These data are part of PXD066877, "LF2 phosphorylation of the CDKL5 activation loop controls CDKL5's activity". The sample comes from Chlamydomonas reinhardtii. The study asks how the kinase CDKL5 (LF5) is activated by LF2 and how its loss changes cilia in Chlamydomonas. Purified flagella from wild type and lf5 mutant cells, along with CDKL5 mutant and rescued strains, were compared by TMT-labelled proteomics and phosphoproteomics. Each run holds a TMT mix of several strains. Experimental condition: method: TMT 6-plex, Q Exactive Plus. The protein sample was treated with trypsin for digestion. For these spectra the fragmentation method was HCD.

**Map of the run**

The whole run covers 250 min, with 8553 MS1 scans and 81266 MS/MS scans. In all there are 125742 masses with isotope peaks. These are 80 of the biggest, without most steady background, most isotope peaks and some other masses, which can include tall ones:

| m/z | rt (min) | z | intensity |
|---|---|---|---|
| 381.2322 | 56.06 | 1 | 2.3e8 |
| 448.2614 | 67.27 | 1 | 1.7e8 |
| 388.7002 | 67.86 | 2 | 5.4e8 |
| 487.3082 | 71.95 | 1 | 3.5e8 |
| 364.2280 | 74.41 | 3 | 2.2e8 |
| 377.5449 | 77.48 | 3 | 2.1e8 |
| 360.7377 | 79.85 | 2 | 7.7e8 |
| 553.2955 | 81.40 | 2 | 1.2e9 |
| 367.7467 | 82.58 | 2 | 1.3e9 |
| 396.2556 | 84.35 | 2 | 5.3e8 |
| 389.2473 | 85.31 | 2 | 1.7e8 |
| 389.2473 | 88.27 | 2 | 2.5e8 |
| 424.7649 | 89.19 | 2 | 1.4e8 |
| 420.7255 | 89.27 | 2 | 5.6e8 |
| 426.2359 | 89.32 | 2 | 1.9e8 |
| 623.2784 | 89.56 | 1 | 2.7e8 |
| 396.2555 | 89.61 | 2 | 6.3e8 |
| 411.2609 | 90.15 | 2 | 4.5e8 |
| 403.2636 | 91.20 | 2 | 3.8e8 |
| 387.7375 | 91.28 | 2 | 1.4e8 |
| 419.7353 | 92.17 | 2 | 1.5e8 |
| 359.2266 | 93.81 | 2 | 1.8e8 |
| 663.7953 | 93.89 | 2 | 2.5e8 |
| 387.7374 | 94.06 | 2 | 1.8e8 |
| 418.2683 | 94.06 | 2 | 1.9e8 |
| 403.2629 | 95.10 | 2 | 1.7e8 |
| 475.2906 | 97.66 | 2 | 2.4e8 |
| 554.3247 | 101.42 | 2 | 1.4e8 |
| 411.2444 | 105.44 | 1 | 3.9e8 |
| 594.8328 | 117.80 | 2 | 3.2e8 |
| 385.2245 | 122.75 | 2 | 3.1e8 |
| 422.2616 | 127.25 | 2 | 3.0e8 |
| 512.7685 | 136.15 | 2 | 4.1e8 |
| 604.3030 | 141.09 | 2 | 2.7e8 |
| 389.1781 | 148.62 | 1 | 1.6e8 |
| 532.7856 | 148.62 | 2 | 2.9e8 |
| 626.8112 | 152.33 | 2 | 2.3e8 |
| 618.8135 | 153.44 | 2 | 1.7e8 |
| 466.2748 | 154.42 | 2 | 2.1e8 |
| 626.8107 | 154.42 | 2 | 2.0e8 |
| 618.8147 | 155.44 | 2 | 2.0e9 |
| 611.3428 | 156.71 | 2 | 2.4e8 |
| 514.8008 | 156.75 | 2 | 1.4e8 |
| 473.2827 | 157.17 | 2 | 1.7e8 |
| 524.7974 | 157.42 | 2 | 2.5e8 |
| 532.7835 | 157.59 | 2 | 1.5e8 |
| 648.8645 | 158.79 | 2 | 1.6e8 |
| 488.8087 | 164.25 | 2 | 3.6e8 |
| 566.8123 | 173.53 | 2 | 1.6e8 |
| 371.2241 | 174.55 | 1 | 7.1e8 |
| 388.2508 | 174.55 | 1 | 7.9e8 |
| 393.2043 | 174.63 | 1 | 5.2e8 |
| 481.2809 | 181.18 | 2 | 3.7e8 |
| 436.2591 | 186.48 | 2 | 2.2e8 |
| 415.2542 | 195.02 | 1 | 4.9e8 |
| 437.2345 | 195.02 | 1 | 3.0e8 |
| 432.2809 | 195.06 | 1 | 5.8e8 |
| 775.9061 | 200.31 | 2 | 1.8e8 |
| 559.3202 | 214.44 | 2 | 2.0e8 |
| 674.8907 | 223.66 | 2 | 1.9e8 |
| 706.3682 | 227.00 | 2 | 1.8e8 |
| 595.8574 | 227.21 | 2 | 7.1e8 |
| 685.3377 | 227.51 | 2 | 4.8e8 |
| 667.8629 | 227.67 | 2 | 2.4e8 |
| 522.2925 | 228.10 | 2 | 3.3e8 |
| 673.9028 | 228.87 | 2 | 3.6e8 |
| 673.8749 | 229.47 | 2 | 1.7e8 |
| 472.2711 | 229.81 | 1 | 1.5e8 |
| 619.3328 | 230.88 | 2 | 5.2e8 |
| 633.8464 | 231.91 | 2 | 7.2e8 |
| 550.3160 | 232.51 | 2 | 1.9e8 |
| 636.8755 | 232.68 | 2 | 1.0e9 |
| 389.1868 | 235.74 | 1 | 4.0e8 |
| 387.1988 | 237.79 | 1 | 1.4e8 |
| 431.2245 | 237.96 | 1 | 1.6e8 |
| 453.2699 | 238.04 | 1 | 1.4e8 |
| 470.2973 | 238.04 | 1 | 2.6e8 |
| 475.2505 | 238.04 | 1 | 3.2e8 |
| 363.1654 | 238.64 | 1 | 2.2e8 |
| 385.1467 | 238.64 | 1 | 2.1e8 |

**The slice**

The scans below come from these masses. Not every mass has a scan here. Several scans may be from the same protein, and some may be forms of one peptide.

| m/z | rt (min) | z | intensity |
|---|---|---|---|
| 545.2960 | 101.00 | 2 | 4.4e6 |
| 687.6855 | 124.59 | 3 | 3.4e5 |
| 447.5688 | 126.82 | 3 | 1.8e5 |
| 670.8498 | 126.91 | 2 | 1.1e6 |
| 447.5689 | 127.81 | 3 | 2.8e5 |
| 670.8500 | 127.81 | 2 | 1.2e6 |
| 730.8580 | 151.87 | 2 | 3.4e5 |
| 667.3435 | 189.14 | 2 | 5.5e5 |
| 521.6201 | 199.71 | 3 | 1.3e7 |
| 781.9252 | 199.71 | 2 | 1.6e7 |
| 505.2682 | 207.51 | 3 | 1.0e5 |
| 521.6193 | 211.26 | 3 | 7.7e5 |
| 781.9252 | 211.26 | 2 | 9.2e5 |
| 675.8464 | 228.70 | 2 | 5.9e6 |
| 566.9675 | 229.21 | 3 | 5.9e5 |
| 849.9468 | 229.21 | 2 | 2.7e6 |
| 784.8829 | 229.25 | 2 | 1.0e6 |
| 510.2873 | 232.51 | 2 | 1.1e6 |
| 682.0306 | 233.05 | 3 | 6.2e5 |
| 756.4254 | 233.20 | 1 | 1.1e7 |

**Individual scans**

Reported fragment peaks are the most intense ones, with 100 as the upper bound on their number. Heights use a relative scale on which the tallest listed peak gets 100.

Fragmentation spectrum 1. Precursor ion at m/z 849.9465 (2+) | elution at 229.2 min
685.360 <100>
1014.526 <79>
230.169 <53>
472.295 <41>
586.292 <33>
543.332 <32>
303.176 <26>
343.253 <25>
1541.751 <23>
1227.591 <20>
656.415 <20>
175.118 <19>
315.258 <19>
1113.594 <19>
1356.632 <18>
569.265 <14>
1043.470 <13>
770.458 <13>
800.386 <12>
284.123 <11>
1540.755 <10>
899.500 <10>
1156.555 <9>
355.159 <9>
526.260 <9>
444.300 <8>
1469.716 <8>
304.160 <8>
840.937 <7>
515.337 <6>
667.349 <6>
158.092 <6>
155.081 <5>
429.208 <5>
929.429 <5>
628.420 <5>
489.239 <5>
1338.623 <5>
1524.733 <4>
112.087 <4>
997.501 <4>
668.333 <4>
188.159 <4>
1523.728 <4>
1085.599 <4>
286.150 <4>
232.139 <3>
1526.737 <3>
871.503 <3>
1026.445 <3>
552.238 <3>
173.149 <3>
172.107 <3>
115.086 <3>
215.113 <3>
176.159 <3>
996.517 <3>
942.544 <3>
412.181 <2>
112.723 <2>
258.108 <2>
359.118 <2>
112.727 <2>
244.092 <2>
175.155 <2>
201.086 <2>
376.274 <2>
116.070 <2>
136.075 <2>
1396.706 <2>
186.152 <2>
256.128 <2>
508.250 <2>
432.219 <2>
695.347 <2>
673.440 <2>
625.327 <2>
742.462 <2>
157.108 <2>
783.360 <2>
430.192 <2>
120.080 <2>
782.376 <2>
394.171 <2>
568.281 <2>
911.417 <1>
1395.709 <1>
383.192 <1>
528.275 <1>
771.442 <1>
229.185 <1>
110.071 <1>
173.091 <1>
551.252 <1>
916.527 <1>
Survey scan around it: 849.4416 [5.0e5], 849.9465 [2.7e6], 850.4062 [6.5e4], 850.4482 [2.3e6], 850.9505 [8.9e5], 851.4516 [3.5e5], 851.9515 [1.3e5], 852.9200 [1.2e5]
Peak identities: 175.118 is y1+ +R, 232.139 is y2+ +G, 303.176 is y3+ +A, 432.219 is y4+ +E, 489.239 is y5+ +G, 586.292 is y6+ +P, 685.360 is y7+ +V, 800.386 is y8+ +D, 929.429 is y9+ +E, 1043.470 is y10+ +N, 1156.555 is y11+ +L, 1227.591 is y12+ +A, 1356.632 is y13+ +E, 343.253 is b1+ +(+229.16)-L, 472.295 is b2+ +E, 543.332 is b3+ +A, 656.415 is b4+ +L, 770.458 is b5+ +N, 899.500 is b6+ +E, 1014.526 is b7+ +D, 1113.594 is b8+ +V, 1396.706 is b11+ +PGE, 157.108 is y1-H2O+, 158.092 is y1-NH3+, 215.113 is y2-NH3+, 286.150 is y3-NH3+, 568.281 is y6-H2O+, 569.265 is y6-NH3+, 667.349 is y7-H2O+, 668.333 is y7-NH3+, 782.376 is y8-H2O+, 783.360 is y8-NH3+, 911.417 is y9-H2O+, 1026.445 is y10-NH3+, 1338.623 is y13-H2O+, 996.517 is b7-H2O+, 997.501 is b7-NH3+, 315.258 is a1+, 444.300 is a2+, 515.337 is a3+, 628.420 is a4+, 742.462 is a5+, 871.503 is a6+, 1085.599 is a8+, 840.937 is parent-H2O++, 155.081 is int(PG), 173.091 is int(EA-CO), 201.086 is int(EA), 244.092 is int(NE), 258.108 is int(GEA), 284.123 is int(PGE), 355.159 is int(PGEA), 359.118 is int(NED), 383.192 is int(VPGE), 412.181 is int(PGEAG), 112.087 is Imm-R-NH3, 230.169 is whole tag
Plausible peptides:
#1 (+229.16)-LEALNEDVPGEAGR: near certain, 99%
From: RING-type E3 ubiquitin transferase (CHLRE_03g173900v5, A8IE95)

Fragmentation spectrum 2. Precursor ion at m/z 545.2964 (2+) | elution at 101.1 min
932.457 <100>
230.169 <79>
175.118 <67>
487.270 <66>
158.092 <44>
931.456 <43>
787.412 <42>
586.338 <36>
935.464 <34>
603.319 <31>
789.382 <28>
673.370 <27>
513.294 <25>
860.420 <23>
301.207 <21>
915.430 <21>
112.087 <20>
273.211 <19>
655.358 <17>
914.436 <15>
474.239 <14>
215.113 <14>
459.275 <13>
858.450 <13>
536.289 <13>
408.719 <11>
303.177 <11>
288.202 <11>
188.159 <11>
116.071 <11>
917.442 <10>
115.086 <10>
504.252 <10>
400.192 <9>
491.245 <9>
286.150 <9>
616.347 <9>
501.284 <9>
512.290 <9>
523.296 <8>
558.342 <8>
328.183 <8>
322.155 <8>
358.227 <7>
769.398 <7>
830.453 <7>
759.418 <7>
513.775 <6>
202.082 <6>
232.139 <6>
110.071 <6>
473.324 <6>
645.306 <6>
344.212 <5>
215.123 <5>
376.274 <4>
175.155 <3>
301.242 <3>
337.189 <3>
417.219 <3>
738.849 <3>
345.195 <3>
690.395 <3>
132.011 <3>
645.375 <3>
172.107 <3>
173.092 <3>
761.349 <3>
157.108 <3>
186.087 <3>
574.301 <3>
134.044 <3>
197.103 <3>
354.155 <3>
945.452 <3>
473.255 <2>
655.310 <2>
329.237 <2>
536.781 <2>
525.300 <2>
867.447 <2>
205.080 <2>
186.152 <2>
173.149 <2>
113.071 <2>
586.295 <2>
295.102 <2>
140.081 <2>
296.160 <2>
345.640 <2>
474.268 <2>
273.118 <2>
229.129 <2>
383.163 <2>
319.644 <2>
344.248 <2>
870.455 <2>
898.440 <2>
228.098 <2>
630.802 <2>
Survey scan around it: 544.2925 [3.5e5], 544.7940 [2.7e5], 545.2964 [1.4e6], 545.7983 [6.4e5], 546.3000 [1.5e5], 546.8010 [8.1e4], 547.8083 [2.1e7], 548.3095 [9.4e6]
Peak identities: 175.118 is y1+ +R, 232.139 is y2+ +G, 303.177 is y3+ +A, 417.219 is y4+ +N, 504.252 is y5+ +S, 603.319 is y6+ +V, 789.382 is y8+ +GE, 301.207 is b1+ +(+229.16)-A, 358.227 is b2+ +G, 487.270 is b3+ +E, 586.338 is b4+ +V, 673.370 is b5+ +S, 787.412 is b6+ +N, 858.450 is b7+ +A, 157.108 is y1-H2O+, 158.092 is y1-NH3+, 215.113 is y2-NH3+, 286.150 is y3-NH3+, 400.192 is y4-NH3+, 586.295 is y6-NH3+, 655.358 is b5-H2O+, 769.398 is b6-H2O+, 898.440 is b8-NH3+, 273.211 is a1+, 459.275 is a3+, 558.342 is a4+, 645.375 is a5+, 759.418 is a6+, 830.453 is a7+, 536.289 is parent-H2O++, 536.781 is parent-NH3++, 186.087 is int(NA), 202.082 is int(SN), 273.118 is int(SNA), 112.087 is Imm-R-NH3, 230.169 is whole tag
Plausible peptides:
#1 (+229.16)-AGEVSNAGR: near certain, 99%
From: TOG domain-containing protein (CHLRE_06g278219v5, A0A2K3DP87)

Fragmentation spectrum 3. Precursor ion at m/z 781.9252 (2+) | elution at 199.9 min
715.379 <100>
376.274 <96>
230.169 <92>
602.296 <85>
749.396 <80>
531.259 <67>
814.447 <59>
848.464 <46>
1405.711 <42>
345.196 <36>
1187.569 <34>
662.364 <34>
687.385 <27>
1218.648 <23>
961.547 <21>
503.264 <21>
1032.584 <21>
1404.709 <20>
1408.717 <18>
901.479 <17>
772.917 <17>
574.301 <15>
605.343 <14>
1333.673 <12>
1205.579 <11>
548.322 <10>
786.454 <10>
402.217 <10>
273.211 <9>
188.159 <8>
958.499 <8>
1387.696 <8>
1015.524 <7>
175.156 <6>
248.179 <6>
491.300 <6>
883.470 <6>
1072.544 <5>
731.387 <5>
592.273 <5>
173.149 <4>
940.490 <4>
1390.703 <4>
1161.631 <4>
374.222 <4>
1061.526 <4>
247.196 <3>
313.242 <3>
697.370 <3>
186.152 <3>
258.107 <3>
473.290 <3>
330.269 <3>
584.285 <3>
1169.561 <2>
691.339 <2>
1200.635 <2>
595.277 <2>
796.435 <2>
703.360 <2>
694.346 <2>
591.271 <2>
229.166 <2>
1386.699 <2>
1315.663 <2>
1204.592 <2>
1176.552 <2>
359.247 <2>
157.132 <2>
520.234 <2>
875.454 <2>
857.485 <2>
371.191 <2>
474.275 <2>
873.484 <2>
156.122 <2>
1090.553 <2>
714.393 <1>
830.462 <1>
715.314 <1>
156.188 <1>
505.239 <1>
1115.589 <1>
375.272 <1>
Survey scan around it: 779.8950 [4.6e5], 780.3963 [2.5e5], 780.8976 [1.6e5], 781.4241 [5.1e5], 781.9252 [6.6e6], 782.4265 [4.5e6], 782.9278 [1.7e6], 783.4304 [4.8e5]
Peak identities: 376.274 is y1+ +K(+229.16), 491.300 is y2+ +D, 548.322 is y3+ +G, 605.343 is y4+ +G, 662.364 is y5+ +G, 749.396 is y6+ +S, 848.464 is y7+ +V, 961.547 is y8+ +L, 1032.584 is y9+ +A, 1161.631 is y10+ +E, 1218.648 is y11+ +G, 345.196 is b1+ +(+229.16)-D, 402.217 is b2+ +G, 531.259 is b3+ +E, 602.296 is b4+ +A, 715.379 is b5+ +L, 814.447 is b6+ +V, 901.479 is b7+ +S, 958.499 is b8+ +G, 1015.524 is b9+ +G, 1072.544 is b10+ +G, 1187.569 is b11+ +D, 359.247 is y1-NH3+, 473.290 is y2-H2O+, 474.275 is y2-NH3+, 731.387 is y6-H2O+, 1200.635 is y11-H2O+, 584.285 is b4-H2O+, 697.370 is b5-H2O+, 796.435 is b6-H2O+, 883.470 is b7-H2O+, 940.490 is b8-H2O+, 1169.561 is b11-H2O+, 374.222 is a2+, 503.264 is a3+, 574.301 is a4+, 687.385 is a5+, 786.454 is a6+, 873.484 is a7+, 772.917 is parent-H2O++, 258.107 is int(GEA), 371.191 is int(GEAL), 230.169 is whole tag
Plausible peptides:
#1 (+229.16)-DGEALVSGGGDK(+229.16): near certain, 99%
From: Cilia- and flagella-associated protein 52 (CFAP52, A8ILK1)

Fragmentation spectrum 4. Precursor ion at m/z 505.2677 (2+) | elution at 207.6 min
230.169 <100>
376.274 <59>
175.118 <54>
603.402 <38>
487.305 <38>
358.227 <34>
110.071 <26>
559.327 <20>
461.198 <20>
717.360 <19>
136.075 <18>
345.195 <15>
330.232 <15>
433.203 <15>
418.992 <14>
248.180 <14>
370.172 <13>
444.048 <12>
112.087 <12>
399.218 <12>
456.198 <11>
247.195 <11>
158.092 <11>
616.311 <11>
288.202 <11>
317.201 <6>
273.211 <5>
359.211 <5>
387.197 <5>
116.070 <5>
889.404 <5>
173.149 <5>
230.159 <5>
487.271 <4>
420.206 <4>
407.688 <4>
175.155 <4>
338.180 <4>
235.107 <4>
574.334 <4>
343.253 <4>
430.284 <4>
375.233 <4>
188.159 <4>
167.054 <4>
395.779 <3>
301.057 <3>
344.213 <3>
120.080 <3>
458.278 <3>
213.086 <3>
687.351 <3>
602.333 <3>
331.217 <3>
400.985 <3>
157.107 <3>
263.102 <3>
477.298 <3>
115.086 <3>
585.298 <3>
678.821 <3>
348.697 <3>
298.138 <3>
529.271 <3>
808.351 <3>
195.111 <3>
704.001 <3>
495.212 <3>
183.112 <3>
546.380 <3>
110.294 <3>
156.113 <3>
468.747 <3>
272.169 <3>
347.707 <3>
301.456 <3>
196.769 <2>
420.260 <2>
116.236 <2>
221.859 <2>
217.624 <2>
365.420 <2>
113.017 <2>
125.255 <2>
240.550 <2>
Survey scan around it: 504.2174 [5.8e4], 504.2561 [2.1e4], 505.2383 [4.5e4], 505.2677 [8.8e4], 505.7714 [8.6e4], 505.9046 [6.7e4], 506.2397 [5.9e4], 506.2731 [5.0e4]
Peak identities: nothing assigned
Plausible peptides: no peptide assigned

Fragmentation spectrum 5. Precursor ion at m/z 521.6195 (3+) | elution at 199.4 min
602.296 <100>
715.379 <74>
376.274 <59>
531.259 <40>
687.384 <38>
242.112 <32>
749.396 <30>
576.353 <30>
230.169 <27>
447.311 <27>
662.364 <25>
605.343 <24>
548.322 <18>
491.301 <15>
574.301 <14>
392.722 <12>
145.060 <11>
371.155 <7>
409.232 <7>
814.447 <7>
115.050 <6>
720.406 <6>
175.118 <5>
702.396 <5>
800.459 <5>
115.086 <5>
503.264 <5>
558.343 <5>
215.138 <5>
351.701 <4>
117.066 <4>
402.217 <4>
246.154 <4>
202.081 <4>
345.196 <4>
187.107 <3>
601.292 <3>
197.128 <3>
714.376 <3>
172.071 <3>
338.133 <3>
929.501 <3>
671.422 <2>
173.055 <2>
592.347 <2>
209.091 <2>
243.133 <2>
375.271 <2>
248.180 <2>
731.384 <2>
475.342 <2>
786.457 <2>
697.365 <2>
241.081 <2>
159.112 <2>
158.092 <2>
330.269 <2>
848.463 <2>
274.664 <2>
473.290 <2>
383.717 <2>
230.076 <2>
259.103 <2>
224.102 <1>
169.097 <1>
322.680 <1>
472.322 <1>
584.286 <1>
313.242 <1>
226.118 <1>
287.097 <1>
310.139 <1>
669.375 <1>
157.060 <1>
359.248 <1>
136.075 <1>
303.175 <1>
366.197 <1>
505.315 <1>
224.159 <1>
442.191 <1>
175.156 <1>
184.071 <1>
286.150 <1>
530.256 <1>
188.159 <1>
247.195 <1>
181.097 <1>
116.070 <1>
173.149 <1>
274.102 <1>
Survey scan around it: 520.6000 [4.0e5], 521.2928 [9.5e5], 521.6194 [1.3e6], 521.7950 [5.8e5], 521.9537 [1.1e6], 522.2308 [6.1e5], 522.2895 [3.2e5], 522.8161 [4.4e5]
The same neutral mass as scan 3, at another charge and at about the same time. The peaks in common include scan 3's b6+, y1+, y2+, y3+, y4+, y5+, y6+ and y7+.
Peak identities: 376.274 is y1+ +K(+229.16), 491.301 is y2+ +D, 246.154 is y2++, 548.322 is y3+ +G, 274.664 is y3++, 605.343 is y4+ +G, 303.175 is y4++, 662.364 is y5+ +G, 749.396 is y6+ +S, 848.463 is y7+ +V, 345.196 is b1+ +(+229.16)-D, 402.217 is b2+ +G, 531.259 is b3+ +E, 602.296 is b4+ +A, 715.379 is b5+ +L, 814.447 is b6+ +V, 359.248 is y1-NH3+, 473.290 is y2-H2O+, 322.680 is y5-H2O++, 731.384 is y6-H2O+, 366.197 is y6-H2O++, 584.286 is b4-H2O+, 697.365 is b5-H2O+, 503.264 is a3+, 574.301 is a4+, 687.384 is a5+, 786.457 is a6+, 115.050 is int(GG), 117.066 is int(SG-CO), 145.060 is int(SG), 159.112 is int(VS-CO), 169.097 is int(VS-H2O), 172.071 is int(GGG), 173.055 is int(GD), 184.071 is int(SGG-H2O), 187.107 is int(VS), 202.081 is int(SGG), 230.076 is int(GGD), 259.103 is int(SGGG), 287.097 is int(GGGD), 230.169 is whole tag
Plausible peptides:
#1 (+229.16)-DGEALVSGGGDK(+229.16): near certain, 99%
From: Cilia- and flagella-associated protein 52 (CFAP52, A8ILK1)

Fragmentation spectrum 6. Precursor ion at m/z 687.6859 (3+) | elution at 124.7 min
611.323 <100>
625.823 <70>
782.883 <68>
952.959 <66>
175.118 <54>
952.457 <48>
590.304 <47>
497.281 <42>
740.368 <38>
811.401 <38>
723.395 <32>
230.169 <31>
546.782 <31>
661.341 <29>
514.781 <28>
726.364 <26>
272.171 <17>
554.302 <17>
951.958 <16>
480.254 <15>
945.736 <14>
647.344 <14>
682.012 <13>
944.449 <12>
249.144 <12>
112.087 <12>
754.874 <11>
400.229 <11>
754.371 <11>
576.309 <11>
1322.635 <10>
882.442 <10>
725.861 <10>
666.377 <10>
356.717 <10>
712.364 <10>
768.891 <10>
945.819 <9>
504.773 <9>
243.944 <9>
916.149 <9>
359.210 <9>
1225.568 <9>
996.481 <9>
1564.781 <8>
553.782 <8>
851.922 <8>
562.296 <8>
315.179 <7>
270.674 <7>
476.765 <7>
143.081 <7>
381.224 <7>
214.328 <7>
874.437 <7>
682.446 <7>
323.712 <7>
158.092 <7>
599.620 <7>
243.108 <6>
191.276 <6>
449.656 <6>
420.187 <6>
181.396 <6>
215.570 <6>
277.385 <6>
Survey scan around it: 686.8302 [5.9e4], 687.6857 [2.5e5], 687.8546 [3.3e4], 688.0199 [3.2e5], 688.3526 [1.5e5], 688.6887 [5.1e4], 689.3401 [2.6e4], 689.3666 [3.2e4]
Peak identities: 175.118 is y1+ +R, 400.229 is y4+ +PAG, 497.281 is y5+ +P, 249.144 is y5++, 554.302 is y6+ +G, 611.323 is y7+ +G, 740.368 is y8+ +E, 811.401 is y9+ +A, 882.442 is y10+ +A, 996.481 is y12+ +GG, 851.922 is y21++, 359.210 is b1+ +(+229.16)-E, 504.773 is b9++, 590.304 is b12++ +GGG, 625.823 is b13++ +A, 661.341 is b14++ +A, 725.861 is b15++ +E, 754.371 is b16++ +G, 782.883 is b17++ +G, 158.092 is y1-NH3+, 480.254 is y5-NH3+, 666.377 is b4-NH3+, 723.395 is b5-NH3+, 682.012 is parent-NH3+++, 143.081 is int(AA), 243.108 is int(GGGA), 112.087 is Imm-R-NH3, 230.169 is whole tag, 754.874 is b16++ M+1
Plausible peptides:
#1 (+229.16)-ERPAGPGGGGGGAAEGGPPAGR: near certain, 99%
From: TOG domain-containing protein (CHLRE_06g278219v5, A0A2K3DP87)

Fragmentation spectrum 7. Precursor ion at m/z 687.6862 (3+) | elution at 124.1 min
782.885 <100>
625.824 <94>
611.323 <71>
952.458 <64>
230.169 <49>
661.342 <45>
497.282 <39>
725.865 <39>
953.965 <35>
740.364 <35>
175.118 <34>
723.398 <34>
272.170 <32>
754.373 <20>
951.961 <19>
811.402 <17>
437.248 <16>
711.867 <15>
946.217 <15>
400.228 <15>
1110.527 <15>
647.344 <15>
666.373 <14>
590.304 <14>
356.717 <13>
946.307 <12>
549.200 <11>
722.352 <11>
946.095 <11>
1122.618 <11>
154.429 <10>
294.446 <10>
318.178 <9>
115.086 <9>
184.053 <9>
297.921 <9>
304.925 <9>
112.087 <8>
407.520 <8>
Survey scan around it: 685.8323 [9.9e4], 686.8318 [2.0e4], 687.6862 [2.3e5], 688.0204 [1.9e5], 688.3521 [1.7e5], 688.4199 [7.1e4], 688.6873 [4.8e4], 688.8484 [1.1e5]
The same precursor as scan 6. The peaks in common include that scan's b16++, b17++, y1+, y4+, y5+, y7+, y8+ and y9+.
Peak identities: 175.118 is y1+ +R, 400.228 is y4+ +PAG, 497.282 is y5+ +P, 611.323 is y7+ +GG, 740.364 is y8+ +E, 811.402 is y9+ +A, 1110.527 is y14+, 590.304 is b12++, 625.824 is b13++ +A, 661.342 is b14++ +A, 725.865 is b15++ +E, 754.373 is b16++ +G, 782.885 is b17++ +G, 722.352 is y8-H2O+, 666.373 is b4-NH3+, 723.398 is b5-NH3+, 112.087 is Imm-R-NH3, 230.169 is whole tag
Plausible peptides:
#1 (+229.16)-ERPAGPGGGGGGAAEGGPPAGR: very likely, 90%
From: TOG domain-containing protein (CHLRE_06g278219v5, A0A2K3DP87)

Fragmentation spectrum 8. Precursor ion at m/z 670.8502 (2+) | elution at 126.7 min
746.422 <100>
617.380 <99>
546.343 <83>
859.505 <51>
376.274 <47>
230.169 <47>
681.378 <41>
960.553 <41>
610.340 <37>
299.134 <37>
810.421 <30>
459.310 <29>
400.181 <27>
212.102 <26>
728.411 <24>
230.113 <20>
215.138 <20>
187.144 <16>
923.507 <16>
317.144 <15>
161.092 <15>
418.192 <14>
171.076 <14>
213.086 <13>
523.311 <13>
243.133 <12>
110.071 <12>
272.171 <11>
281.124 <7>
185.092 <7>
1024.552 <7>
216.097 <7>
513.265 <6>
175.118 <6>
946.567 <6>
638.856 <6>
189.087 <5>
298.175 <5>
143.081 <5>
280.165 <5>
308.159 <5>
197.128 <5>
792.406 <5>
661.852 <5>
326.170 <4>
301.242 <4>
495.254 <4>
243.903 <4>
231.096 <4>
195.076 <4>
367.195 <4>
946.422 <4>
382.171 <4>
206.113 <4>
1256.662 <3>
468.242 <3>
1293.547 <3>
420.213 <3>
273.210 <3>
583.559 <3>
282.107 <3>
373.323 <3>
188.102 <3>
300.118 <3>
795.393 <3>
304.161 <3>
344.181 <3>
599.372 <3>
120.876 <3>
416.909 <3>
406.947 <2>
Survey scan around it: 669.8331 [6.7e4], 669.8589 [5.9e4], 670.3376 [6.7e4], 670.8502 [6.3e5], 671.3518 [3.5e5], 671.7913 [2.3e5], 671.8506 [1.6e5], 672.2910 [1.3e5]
Peak identities: 376.274 is y1+ +K(+229.16), 523.311 is y2+ +M(+15.99), 610.340 is y3+ +S, 681.378 is y4+ +A, 810.421 is y5+ +E, 923.507 is y6+ +L, 1024.552 is y7+ +T, 189.087 is b2+ +TS, 317.144 is b3+ +Q, 418.192 is b4+ +T, 459.310 is y2-CH4SO+, 546.343 is y3-CH4SO+, 617.380 is y4-CH4SO+, 746.422 is y5-CH4SO+, 792.406 is y5-H2O+, 859.505 is y6-CH4SO+, 960.553 is y7-CH4SO+, 171.076 is b2-H2O+, 299.134 is b3-H2O+, 300.118 is b3-NH3+, 400.181 is b4-H2O+, 513.265 is b5-H2O+, 161.092 is a2+, 326.170 is int(TLE-H2O), 344.181 is int(TLE), 230.169 is whole tag
Plausible peptides:
#1 TSQTLEASM(+15.99)K(+229.16): near certain, 99%
From: Cilia- and flagella-associated protein 52 (CFAP52, A8ILK1)

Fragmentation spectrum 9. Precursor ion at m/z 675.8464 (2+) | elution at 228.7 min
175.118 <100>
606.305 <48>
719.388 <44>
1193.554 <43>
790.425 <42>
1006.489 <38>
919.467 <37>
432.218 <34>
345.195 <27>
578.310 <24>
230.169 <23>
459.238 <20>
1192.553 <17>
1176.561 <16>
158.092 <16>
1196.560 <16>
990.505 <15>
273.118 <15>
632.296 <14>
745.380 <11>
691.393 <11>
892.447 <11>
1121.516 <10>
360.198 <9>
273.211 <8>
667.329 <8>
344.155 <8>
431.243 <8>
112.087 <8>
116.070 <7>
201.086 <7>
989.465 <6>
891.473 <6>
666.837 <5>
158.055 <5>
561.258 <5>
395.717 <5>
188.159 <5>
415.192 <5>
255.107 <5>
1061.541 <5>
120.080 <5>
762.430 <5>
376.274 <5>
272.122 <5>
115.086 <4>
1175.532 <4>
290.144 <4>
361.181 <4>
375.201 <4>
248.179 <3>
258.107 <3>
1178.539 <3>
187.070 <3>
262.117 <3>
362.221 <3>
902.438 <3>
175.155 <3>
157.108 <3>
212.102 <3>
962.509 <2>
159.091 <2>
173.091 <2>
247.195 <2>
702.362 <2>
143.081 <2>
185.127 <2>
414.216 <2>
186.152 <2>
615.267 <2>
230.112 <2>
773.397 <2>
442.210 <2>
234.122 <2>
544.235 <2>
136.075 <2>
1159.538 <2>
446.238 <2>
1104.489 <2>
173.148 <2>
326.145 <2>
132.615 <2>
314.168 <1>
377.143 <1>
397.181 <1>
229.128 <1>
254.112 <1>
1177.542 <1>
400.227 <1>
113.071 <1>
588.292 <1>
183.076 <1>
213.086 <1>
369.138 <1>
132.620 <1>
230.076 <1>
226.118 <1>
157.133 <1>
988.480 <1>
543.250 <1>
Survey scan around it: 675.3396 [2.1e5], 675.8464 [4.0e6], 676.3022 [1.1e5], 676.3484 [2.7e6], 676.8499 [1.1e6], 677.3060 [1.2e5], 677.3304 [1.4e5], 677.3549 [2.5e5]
Peak identities: 175.118 is y1+ +R, 290.144 is y2+ +D, 361.181 is y3+ +A, 432.218 is y4+ +A, 561.258 is y5+ +E, 632.296 is y6+ +A, 745.380 is y7+ +L, 892.447 is y8+ +F, 1006.489 is y9+ +N, 345.195 is b1+ +(+229.16)-D, 459.238 is b2+ +N, 606.305 is b3+ +F, 719.388 is b4+ +L, 790.425 is b5+ +A, 919.467 is b6+ +E, 990.505 is b7+ +A, 1061.541 is b8+ +A, 1176.561 is b9+ +D, 157.108 is y1-H2O+, 158.092 is y1-NH3+, 273.118 is y2-NH3+, 344.155 is y3-NH3+, 415.192 is y4-NH3+, 543.250 is y5-H2O+, 544.235 is y5-NH3+, 615.267 is y6-NH3+, 988.480 is y9-H2O+, 989.465 is y9-NH3+, 442.210 is b2-NH3+, 588.292 is b3-H2O+, 702.362 is b4-NH3+, 773.397 is b5-NH3+, 902.438 is b6-NH3+, 1159.538 is b9-NH3+, 431.243 is a2+, 578.310 is a3+, 691.393 is a4+, 762.430 is a5+, 891.473 is a6+, 962.509 is a7+, 666.837 is parent-H2O++, 667.329 is parent-NH3++, 115.086 is int(AA-CO), 143.081 is int(AA), 157.133 is int(LA-CO), 173.091 is int(AE-CO), 183.076 is int(AE-H2O), 185.127 is int(LA), 187.070 is int(AD), 201.086 is int(AE), 234.122 is int(NF-CO), 254.112 is int(AEA-H2O), 258.107 is int(AAD), 262.117 is int(NF), 272.122 is int(AEA), 314.168 is int(LAE), 375.201 is int(NFL), 446.238 is int(NFLA), 112.087 is Imm-R-NH3, 120.080 is Imm-F, 230.169 is whole tag
Plausible peptides:
#1 (+229.16)-DNFLAEAADR: near certain, 99%
From: TOG domain-containing protein (CHLRE_06g278219v5, A0A2K3DP87)

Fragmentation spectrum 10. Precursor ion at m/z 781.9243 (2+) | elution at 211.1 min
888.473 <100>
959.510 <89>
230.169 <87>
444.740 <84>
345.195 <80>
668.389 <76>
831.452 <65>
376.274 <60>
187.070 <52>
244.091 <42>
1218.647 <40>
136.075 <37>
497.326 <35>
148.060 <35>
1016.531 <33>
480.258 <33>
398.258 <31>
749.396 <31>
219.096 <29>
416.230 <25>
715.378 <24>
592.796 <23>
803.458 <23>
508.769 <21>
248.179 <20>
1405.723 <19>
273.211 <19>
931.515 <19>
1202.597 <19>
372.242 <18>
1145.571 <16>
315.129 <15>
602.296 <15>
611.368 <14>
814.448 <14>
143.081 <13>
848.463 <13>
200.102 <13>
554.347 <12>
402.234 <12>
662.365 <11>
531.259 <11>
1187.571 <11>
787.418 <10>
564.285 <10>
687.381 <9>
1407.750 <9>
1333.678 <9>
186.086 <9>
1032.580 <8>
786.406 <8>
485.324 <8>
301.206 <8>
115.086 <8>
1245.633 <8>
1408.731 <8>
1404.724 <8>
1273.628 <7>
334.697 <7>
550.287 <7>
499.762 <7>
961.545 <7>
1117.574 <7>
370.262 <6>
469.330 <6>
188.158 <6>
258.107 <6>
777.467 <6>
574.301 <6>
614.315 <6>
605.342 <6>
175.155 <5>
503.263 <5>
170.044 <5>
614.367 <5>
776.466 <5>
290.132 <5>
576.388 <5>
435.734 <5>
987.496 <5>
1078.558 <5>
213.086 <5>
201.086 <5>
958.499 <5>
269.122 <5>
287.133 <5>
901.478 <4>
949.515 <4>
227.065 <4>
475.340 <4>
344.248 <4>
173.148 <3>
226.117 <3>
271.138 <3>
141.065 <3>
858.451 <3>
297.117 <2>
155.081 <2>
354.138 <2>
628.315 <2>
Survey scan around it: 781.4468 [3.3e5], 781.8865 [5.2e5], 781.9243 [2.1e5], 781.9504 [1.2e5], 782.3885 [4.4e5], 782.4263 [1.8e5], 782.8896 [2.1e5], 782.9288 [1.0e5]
Same precursor as scan 3, but 11 min later. Shared peaks include that scan's y1+, y4+, y5+, y6+, y7+, y8+, y9+ and y11+.
Peak identities: 376.274 is y1+ +K(+229.16), 605.342 is y4+ +GGD, 662.365 is y5+ +G, 749.396 is y6+ +S, 848.463 is y7+ +V, 961.545 is y8+ +L, 1032.580 is y9+ +A, 1218.647 is y11+ +GE, 345.195 is b1+ +(+229.16)-D, 531.259 is b3+ +GE, 602.296 is b4+ +A, 715.378 is b5+ +L, 814.448 is b6+ +V, 901.478 is b7+ +S, 958.499 is b8+ +G, 1187.571 is b11+ +GGD, 503.263 is a3+, 574.301 is a4+, 687.381 is a5+, 258.107 is int(GEA), 230.169 is whole tag
Plausible peptides:
#1 (+229.16)-DGEALVSGGGDK(+229.16): near certain, 99%
From: Cilia- and flagella-associated protein 52 (CFAP52, A8ILK1)
Likely interfering peptide: (+229.16)-AAIEGDAETVK(+229.16), 2+, precursor 781.45. Ions: 372.242 is b2+, 475.340 is y2+, 485.324 is b3+, 576.388 is y3+, 614.367 is b4+, 776.466 is y5+

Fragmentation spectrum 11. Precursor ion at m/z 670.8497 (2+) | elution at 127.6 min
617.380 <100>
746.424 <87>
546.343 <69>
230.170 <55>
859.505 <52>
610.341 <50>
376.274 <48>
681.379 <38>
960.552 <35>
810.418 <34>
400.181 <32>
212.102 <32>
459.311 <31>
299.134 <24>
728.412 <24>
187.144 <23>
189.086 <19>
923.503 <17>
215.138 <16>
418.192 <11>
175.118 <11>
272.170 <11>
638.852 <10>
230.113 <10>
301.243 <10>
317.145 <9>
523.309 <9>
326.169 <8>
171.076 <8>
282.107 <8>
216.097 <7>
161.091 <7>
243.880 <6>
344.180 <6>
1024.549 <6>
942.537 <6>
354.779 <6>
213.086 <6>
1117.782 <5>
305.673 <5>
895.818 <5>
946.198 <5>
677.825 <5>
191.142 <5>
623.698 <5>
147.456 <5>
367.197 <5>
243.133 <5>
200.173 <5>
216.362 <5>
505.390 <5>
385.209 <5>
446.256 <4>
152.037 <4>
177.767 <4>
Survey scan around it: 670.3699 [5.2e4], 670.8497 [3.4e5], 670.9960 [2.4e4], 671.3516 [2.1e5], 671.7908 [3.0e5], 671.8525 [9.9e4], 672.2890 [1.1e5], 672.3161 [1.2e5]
The same precursor as scan 8. Recurring here: that scan's b4+, y1+, y2+, y3+, y4+, y5+, y6+ and y7+.
Peak identities: 376.274 is y1+ +K(+229.16), 523.309 is y2+ +M(+15.99), 610.341 is y3+ +S, 681.379 is y4+ +A, 810.418 is y5+ +E, 923.503 is y6+ +L, 1024.549 is y7+ +T, 189.086 is b2+ +TS, 317.145 is b3+ +Q, 418.192 is b4+ +T, 459.311 is y2-CH4SO+, 546.343 is y3-CH4SO+, 617.380 is y4-CH4SO+, 746.424 is y5-CH4SO+, 859.505 is y6-CH4SO+, 960.552 is y7-CH4SO+, 171.076 is b2-H2O+, 299.134 is b3-H2O+, 400.181 is b4-H2O+, 161.091 is a2+, 638.852 is parent-CH4SO++, 326.169 is int(TLE-H2O), 344.180 is int(TLE), 230.170 is whole tag
Plausible peptides:
#1 TSQTLEASM(+15.99)K(+229.16): near certain, 99%
From: Cilia- and flagella-associated protein 52 (CFAP52, A8ILK1)

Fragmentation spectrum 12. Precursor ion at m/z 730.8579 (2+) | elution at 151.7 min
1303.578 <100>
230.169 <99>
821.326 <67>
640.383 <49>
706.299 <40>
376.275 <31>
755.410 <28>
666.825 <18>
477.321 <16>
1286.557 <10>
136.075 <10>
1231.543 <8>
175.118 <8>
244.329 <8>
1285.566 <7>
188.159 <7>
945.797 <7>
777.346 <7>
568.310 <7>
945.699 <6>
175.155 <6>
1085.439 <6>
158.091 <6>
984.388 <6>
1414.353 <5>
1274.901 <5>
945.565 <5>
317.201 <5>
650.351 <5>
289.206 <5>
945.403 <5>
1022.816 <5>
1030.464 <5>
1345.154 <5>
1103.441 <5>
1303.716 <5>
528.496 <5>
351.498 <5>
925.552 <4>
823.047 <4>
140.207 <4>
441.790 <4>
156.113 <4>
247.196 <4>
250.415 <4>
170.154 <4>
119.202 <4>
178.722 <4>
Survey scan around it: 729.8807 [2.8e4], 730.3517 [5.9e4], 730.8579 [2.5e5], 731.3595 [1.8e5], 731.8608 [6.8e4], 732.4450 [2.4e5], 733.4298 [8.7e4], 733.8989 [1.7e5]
Peak identities: 376.275 is y1+ +K(+229.16), 477.321 is y2+ +T, 640.383 is y3+ +Y, 755.410 is y4+ +D, 1030.464 is y6+ +C(+57.02)D, 317.201 is b1+ +(+229.16)-S, 706.299 is b4+ +NC(+57.02)D, 821.326 is b5+ +D, 984.388 is b6+ +Y, 1085.439 is b7+ +T, 289.206 is a1+, 136.075 is Imm-Y, 230.169 is whole tag
Plausible peptides:
#1 (+229.16)-SNC(+57.02)DDYTK(+229.16): near certain, 99%
From: Uncharacterized protein (CHLRE_13g577352v5, A0A2K3D081)

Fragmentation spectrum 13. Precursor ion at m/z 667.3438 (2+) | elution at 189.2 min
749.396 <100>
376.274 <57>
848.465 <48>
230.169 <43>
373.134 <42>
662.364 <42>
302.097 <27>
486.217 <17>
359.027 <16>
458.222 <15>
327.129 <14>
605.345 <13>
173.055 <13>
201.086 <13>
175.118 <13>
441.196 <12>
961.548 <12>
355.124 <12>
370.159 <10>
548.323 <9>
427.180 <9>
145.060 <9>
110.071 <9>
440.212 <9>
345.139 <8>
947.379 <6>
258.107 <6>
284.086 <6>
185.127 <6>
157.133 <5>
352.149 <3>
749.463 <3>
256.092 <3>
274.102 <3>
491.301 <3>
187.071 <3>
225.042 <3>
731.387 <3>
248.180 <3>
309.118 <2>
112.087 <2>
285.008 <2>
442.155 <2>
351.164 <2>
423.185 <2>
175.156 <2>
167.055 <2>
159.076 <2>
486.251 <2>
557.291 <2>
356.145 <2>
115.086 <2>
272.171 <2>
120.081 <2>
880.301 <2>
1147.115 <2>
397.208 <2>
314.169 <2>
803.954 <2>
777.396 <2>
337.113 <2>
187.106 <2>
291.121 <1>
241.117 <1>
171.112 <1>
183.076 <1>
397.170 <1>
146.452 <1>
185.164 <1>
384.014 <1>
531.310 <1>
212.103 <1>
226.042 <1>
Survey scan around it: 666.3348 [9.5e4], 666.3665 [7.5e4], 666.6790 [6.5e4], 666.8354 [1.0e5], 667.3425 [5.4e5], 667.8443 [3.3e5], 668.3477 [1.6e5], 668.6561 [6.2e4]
Against scan 10, the neutral mass is about 229.16 Da lighter. The peaks in common include scan 10's y1+, y4+, y5+, y6+, y7+ and y8+. Moved by the same mass: that scan's b3+ to 302.097, b4+ to 373.134, b5+ to 486.217.
Peak identities: 376.274 is y1+ +K(+229.16), 491.301 is y2+ +D, 548.323 is y3+ +G, 605.345 is y4+ +G, 662.364 is y5+ +G, 749.396 is y6+ +S, 848.465 is y7+ +V, 961.548 is y8+ +L, 173.055 is b2+ +DG, 302.097 is b3+ +E, 373.134 is b4+ +A, 486.217 is b5+ +L, 731.387 is y6-H2O+, 284.086 is b3-H2O+, 355.124 is b4-H2O+, 145.060 is a2+, 274.102 is a3+, 345.139 is a4+, 458.222 is a5+, 157.133 is int(AL-CO), 159.076 is int(GE-CO), 183.076 is int(EA-H2O), 185.127 is int(AL), 187.071 is int(GE), 187.106 is int(VS), 201.086 is int(EA), 258.107 is int(GEA), 314.169 is int(EAL), 230.169 is whole tag
Plausible peptides:
#1 DGEALVSGGGDK(+229.16): near certain, 99%
From: Cilia- and flagella-associated protein 52 (CFAP52, A8ILK1)

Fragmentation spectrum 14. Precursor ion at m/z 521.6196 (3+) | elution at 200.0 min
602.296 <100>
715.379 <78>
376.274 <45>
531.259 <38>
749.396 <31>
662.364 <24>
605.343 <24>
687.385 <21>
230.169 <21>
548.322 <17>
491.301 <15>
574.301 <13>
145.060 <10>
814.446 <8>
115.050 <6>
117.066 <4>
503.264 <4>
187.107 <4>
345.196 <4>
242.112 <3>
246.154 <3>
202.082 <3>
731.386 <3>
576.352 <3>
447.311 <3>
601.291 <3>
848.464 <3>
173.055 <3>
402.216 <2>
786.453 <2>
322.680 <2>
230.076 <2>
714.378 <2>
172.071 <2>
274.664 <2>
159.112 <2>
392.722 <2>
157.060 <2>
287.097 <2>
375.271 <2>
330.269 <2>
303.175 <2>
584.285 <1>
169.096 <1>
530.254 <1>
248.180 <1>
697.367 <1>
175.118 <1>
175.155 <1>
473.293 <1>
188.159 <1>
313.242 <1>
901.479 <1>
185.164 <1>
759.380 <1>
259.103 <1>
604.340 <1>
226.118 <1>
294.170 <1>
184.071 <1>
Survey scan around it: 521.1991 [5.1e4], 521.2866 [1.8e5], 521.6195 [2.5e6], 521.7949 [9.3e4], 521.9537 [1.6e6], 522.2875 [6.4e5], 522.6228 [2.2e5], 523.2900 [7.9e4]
The same precursor as scan 5. Shared peaks include scan 5's y2++, y3+, y3++, y4+, y4++, y5+, y6+ and y7+.
Peak identities: 376.274 is y1+ +K(+229.16), 491.301 is y2+ +D, 246.154 is y2++, 548.322 is y3+ +G, 274.664 is y3++, 605.343 is y4+ +G, 303.175 is y4++, 662.364 is y5+ +G, 749.396 is y6+ +S, 848.464 is y7+ +V, 345.196 is b1+ +(+229.16)-D, 402.216 is b2+ +G, 531.259 is b3+ +E, 602.296 is b4+ +A, 715.379 is b5+ +L, 814.446 is b6+ +V, 901.479 is b7+ +S, 473.293 is y2-H2O+, 294.170 is y4-H2O++, 322.680 is y5-H2O++, 731.386 is y6-H2O+, 584.285 is b4-H2O+, 697.367 is b5-H2O+, 503.264 is a3+, 574.301 is a4+, 687.385 is a5+, 786.453 is a6+, 115.050 is int(GG), 117.066 is int(SG-CO), 145.060 is int(SG), 159.112 is int(VS-CO), 169.096 is int(VS-H2O), 172.071 is int(GGG), 173.055 is int(GD), 184.071 is int(SGG-H2O), 187.107 is int(VS), 202.082 is int(SGG), 230.076 is int(GGD), 259.103 is int(SGGG), 287.097 is int(GGGD), 230.169 is whole tag
Plausible peptides:
#1 (+229.16)-DGEALVSGGGDK(+229.16): near certain, 99%
From: Cilia- and flagella-associated protein 52 (CFAP52, A8ILK1)

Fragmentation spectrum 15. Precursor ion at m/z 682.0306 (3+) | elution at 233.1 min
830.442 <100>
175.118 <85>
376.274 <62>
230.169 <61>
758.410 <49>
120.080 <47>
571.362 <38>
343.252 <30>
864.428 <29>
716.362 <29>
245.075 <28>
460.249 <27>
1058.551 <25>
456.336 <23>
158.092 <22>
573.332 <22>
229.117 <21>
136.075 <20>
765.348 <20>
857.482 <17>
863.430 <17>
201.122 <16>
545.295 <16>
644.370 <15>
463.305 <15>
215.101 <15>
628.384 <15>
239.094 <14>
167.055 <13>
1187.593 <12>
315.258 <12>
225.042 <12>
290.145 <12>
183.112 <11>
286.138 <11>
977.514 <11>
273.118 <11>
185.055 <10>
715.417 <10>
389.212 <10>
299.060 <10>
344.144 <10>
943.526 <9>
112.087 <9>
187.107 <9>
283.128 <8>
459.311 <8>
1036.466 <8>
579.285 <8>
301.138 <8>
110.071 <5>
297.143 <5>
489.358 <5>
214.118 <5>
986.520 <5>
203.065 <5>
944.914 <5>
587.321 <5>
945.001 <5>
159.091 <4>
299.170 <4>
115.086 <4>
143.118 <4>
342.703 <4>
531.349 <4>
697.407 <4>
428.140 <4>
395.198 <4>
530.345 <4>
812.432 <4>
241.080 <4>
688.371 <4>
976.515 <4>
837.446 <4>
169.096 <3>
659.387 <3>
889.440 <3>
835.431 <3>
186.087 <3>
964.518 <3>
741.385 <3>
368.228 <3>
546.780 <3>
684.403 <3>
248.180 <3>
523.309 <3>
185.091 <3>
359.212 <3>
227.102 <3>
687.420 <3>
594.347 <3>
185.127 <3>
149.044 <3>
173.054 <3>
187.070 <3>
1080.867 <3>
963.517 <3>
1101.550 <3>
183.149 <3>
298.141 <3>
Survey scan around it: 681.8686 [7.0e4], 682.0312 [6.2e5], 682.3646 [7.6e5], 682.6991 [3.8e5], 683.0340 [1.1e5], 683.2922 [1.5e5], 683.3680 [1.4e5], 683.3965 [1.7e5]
Peak identities: 175.118 is y1+ +R, 290.145 is y2+ +D, 389.212 is y3+ +V, 460.249 is y4+ +A, 573.332 is y5+ +L, 644.370 is y6+ +A, 758.410 is y7+ +N, 857.482 is y8+ +V, 986.520 is y9+ +E, 1101.550 is y10+ +D, 343.252 is b1+ +(+229.16)-I, 456.336 is b2+ +I, 571.362 is b3+ +D, 628.384 is b4+ +G, 715.417 is b5+ +S, 830.442 is b6+ +D, 943.526 is b7+ +L, 1058.551 is b8+ +D, 1187.593 is b9+ +E, 158.092 is y1-NH3+, 273.118 is y2-NH3+, 741.385 is y7-NH3+, 697.407 is b5-H2O+, 812.432 is b6-H2O+, 315.258 is a1+, 687.420 is a5+, 173.054 is int(DG), 185.055 is int(SD-H2O), 185.127 is int(AL), 186.087 is int(NA), 187.107 is int(VD-CO), 201.122 is int(ID-CO), 203.065 is int(SD), 214.118 is int(VN), 215.101 is int(VD), 229.117 is int(ID), 245.075 is int(DE), 286.138 is int(IDG), 299.170 is int(NAL), 344.144 is int(DLD), 112.087 is Imm-R-NH3, 230.169 is whole tag
Plausible peptides:
#1 (+229.16)-IIDGSDLDEVNALAVDR: near certain, 99%
From: Cilia- and flagella-associated protein 52 (CFAP52, A8ILK1)
Likely interfering peptide: (+229.16)-EVEEFLLDDEAM(+15.99)K(+229.16), 3+, precursor 681.35. Ions: 376.274 is y1+, 523.309 is y2+, 587.321 is b3+, 594.347 is y3+, 716.362 is b4+, 863.430 is b5+, 976.515 is b6+

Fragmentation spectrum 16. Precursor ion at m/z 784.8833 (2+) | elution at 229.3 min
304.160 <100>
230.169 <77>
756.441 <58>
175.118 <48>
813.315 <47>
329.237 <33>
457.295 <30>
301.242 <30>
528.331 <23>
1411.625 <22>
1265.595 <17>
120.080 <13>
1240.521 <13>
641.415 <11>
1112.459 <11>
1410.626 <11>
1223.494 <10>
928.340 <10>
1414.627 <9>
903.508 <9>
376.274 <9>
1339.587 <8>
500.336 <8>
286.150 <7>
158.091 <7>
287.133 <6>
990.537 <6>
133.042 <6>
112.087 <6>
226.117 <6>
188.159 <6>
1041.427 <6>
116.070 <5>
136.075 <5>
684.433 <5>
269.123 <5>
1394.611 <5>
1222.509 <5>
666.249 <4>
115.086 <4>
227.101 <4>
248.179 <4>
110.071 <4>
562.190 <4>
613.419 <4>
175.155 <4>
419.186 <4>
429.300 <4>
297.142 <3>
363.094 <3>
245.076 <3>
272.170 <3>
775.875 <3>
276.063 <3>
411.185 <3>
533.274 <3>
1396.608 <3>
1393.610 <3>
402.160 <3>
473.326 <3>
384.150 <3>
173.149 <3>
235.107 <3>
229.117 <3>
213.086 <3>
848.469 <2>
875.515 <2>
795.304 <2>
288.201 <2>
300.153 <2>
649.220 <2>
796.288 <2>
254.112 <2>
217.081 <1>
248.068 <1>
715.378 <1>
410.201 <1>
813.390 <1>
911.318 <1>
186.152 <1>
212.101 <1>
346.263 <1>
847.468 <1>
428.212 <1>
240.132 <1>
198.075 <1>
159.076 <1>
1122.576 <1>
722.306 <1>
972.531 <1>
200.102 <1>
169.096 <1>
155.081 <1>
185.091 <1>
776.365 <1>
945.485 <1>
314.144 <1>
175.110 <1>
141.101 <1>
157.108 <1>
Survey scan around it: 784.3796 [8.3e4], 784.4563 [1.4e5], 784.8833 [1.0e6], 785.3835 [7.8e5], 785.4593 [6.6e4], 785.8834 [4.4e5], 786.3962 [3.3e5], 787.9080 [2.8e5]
Peak identities: 175.118 is y1+ +R, 304.160 is y2+ +E, 419.186 is y3+ +D, 666.249 is y5+ +SC(+57.02), 813.315 is y6+ +F, 928.340 is y7+ +D, 1041.427 is y8+ +L, 1112.459 is y9+ +A, 1240.521 is y10+ +Q, 329.237 is b1+ +(+229.16)-V, 457.295 is b2+ +Q, 528.331 is b3+ +A, 641.415 is b4+ +L, 756.441 is b5+ +D, 903.508 is b6+ +F, 990.537 is b7+ +S, 1265.595 is b9+ +C(+57.02)D, 157.108 is y1-H2O+, 158.091 is y1-NH3+, 286.150 is y2-H2O+, 287.133 is y2-NH3+, 402.160 is y3-NH3+, 562.190 is y4-NH3+, 649.220 is y5-NH3+, 795.304 is y6-H2O+, 796.288 is y6-NH3+, 911.318 is y7-NH3+, 1222.509 is y10-H2O+, 1223.494 is y10-NH3+, 972.531 is b7-H2O+, 301.242 is a1+, 429.300 is a2+, 500.336 is a3+, 613.419 is a4+, 875.515 is a6+, 775.875 is parent-H2O++, 776.365 is parent-NH3++, 200.102 is int(QA), 217.081 is int(DE-CO), 229.117 is int(LD), 235.107 is int(FS), 245.076 is int(DE), 248.068 is int(SC(+57.02)), 276.063 is int(C(+57.02)D), 300.153 is int(ALD), 363.094 is int(SC(+57.02)D), 428.212 is int(QALD), 112.087 is Imm-R-NH3, 120.080 is Imm-F, 133.042 is Imm-C(cam), 230.169 is whole tag
Plausible peptides:
#1 (+229.16)-VQALDFSC(+57.02)DER: near certain, 99%
From: Cilia- and flagella-associated protein 52 (CFAP52, A8ILK1)

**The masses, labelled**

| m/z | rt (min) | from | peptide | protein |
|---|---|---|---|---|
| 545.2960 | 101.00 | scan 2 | (+229.16)-AGEVSNAGR | TOG domain-containing protein (A0A2K3DP87) |
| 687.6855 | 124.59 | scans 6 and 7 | (+229.16)-ERPAGPGGGGGGAAEGGPPAGR | TOG domain-containing protein (A0A2K3DP87) |
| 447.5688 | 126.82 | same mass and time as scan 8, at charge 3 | TSQTLEASM(+15.99)K(+229.16) | CFAP52 |
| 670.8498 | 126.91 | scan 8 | TSQTLEASM(+15.99)K(+229.16) | CFAP52 |
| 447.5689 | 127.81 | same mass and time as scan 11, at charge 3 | TSQTLEASM(+15.99)K(+229.16) | CFAP52 |
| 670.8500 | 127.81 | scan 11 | TSQTLEASM(+15.99)K(+229.16) | CFAP52 |
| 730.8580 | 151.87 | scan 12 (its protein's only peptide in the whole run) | (+229.16)-SNC(+57.02)DDYTK(+229.16) | Uncharacterized protein (A0A2K3D081) (rests on one peptide) |
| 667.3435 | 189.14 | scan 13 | DGEALVSGGGDK(+229.16) | CFAP52 |
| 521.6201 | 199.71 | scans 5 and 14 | (+229.16)-DGEALVSGGGDK(+229.16) | CFAP52 |
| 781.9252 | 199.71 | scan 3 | (+229.16)-DGEALVSGGGDK(+229.16) | CFAP52 |
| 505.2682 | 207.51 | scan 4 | unknown | - |
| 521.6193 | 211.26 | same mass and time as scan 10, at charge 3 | (+229.16)-DGEALVSGGGDK(+229.16) | CFAP52 |
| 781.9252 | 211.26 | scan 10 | (+229.16)-DGEALVSGGGDK(+229.16) | CFAP52 |
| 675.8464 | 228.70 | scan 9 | (+229.16)-DNFLAEAADR | TOG domain-containing protein (A0A2K3DP87) |
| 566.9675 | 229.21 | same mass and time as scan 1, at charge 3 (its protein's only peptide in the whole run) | (+229.16)-LEALNEDVPGEAGR | RING-type E3 ubiquitin transferase (A8IE95) (rests on one peptide) |
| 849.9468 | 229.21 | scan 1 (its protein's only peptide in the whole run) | (+229.16)-LEALNEDVPGEAGR | RING-type E3 ubiquitin transferase (A8IE95) (rests on one peptide) |
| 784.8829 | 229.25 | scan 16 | (+229.16)-VQALDFSC(+57.02)DER | CFAP52 |
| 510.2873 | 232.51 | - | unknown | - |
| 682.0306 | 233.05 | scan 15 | (+229.16)-IIDGSDLDEVNALAVDR | CFAP52 |
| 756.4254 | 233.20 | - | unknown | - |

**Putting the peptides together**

- Scans 2, 6, 7 and 9: 3 peptides of TOG domain-containing protein (CHLRE_06g278219v5, A0A2K3DP87). These scans cover residues 310-331 and 989-1007 of its 1560 residues.
- Scans 3, 5, 8, 10, 11, 13, 14, 15 and 16: 4 peptides of Cilia- and flagella-associated protein 52 (CFAP52, A8ILK1). These scans cover residues 106-116, 439-448 and 529-557 of its 615 residues.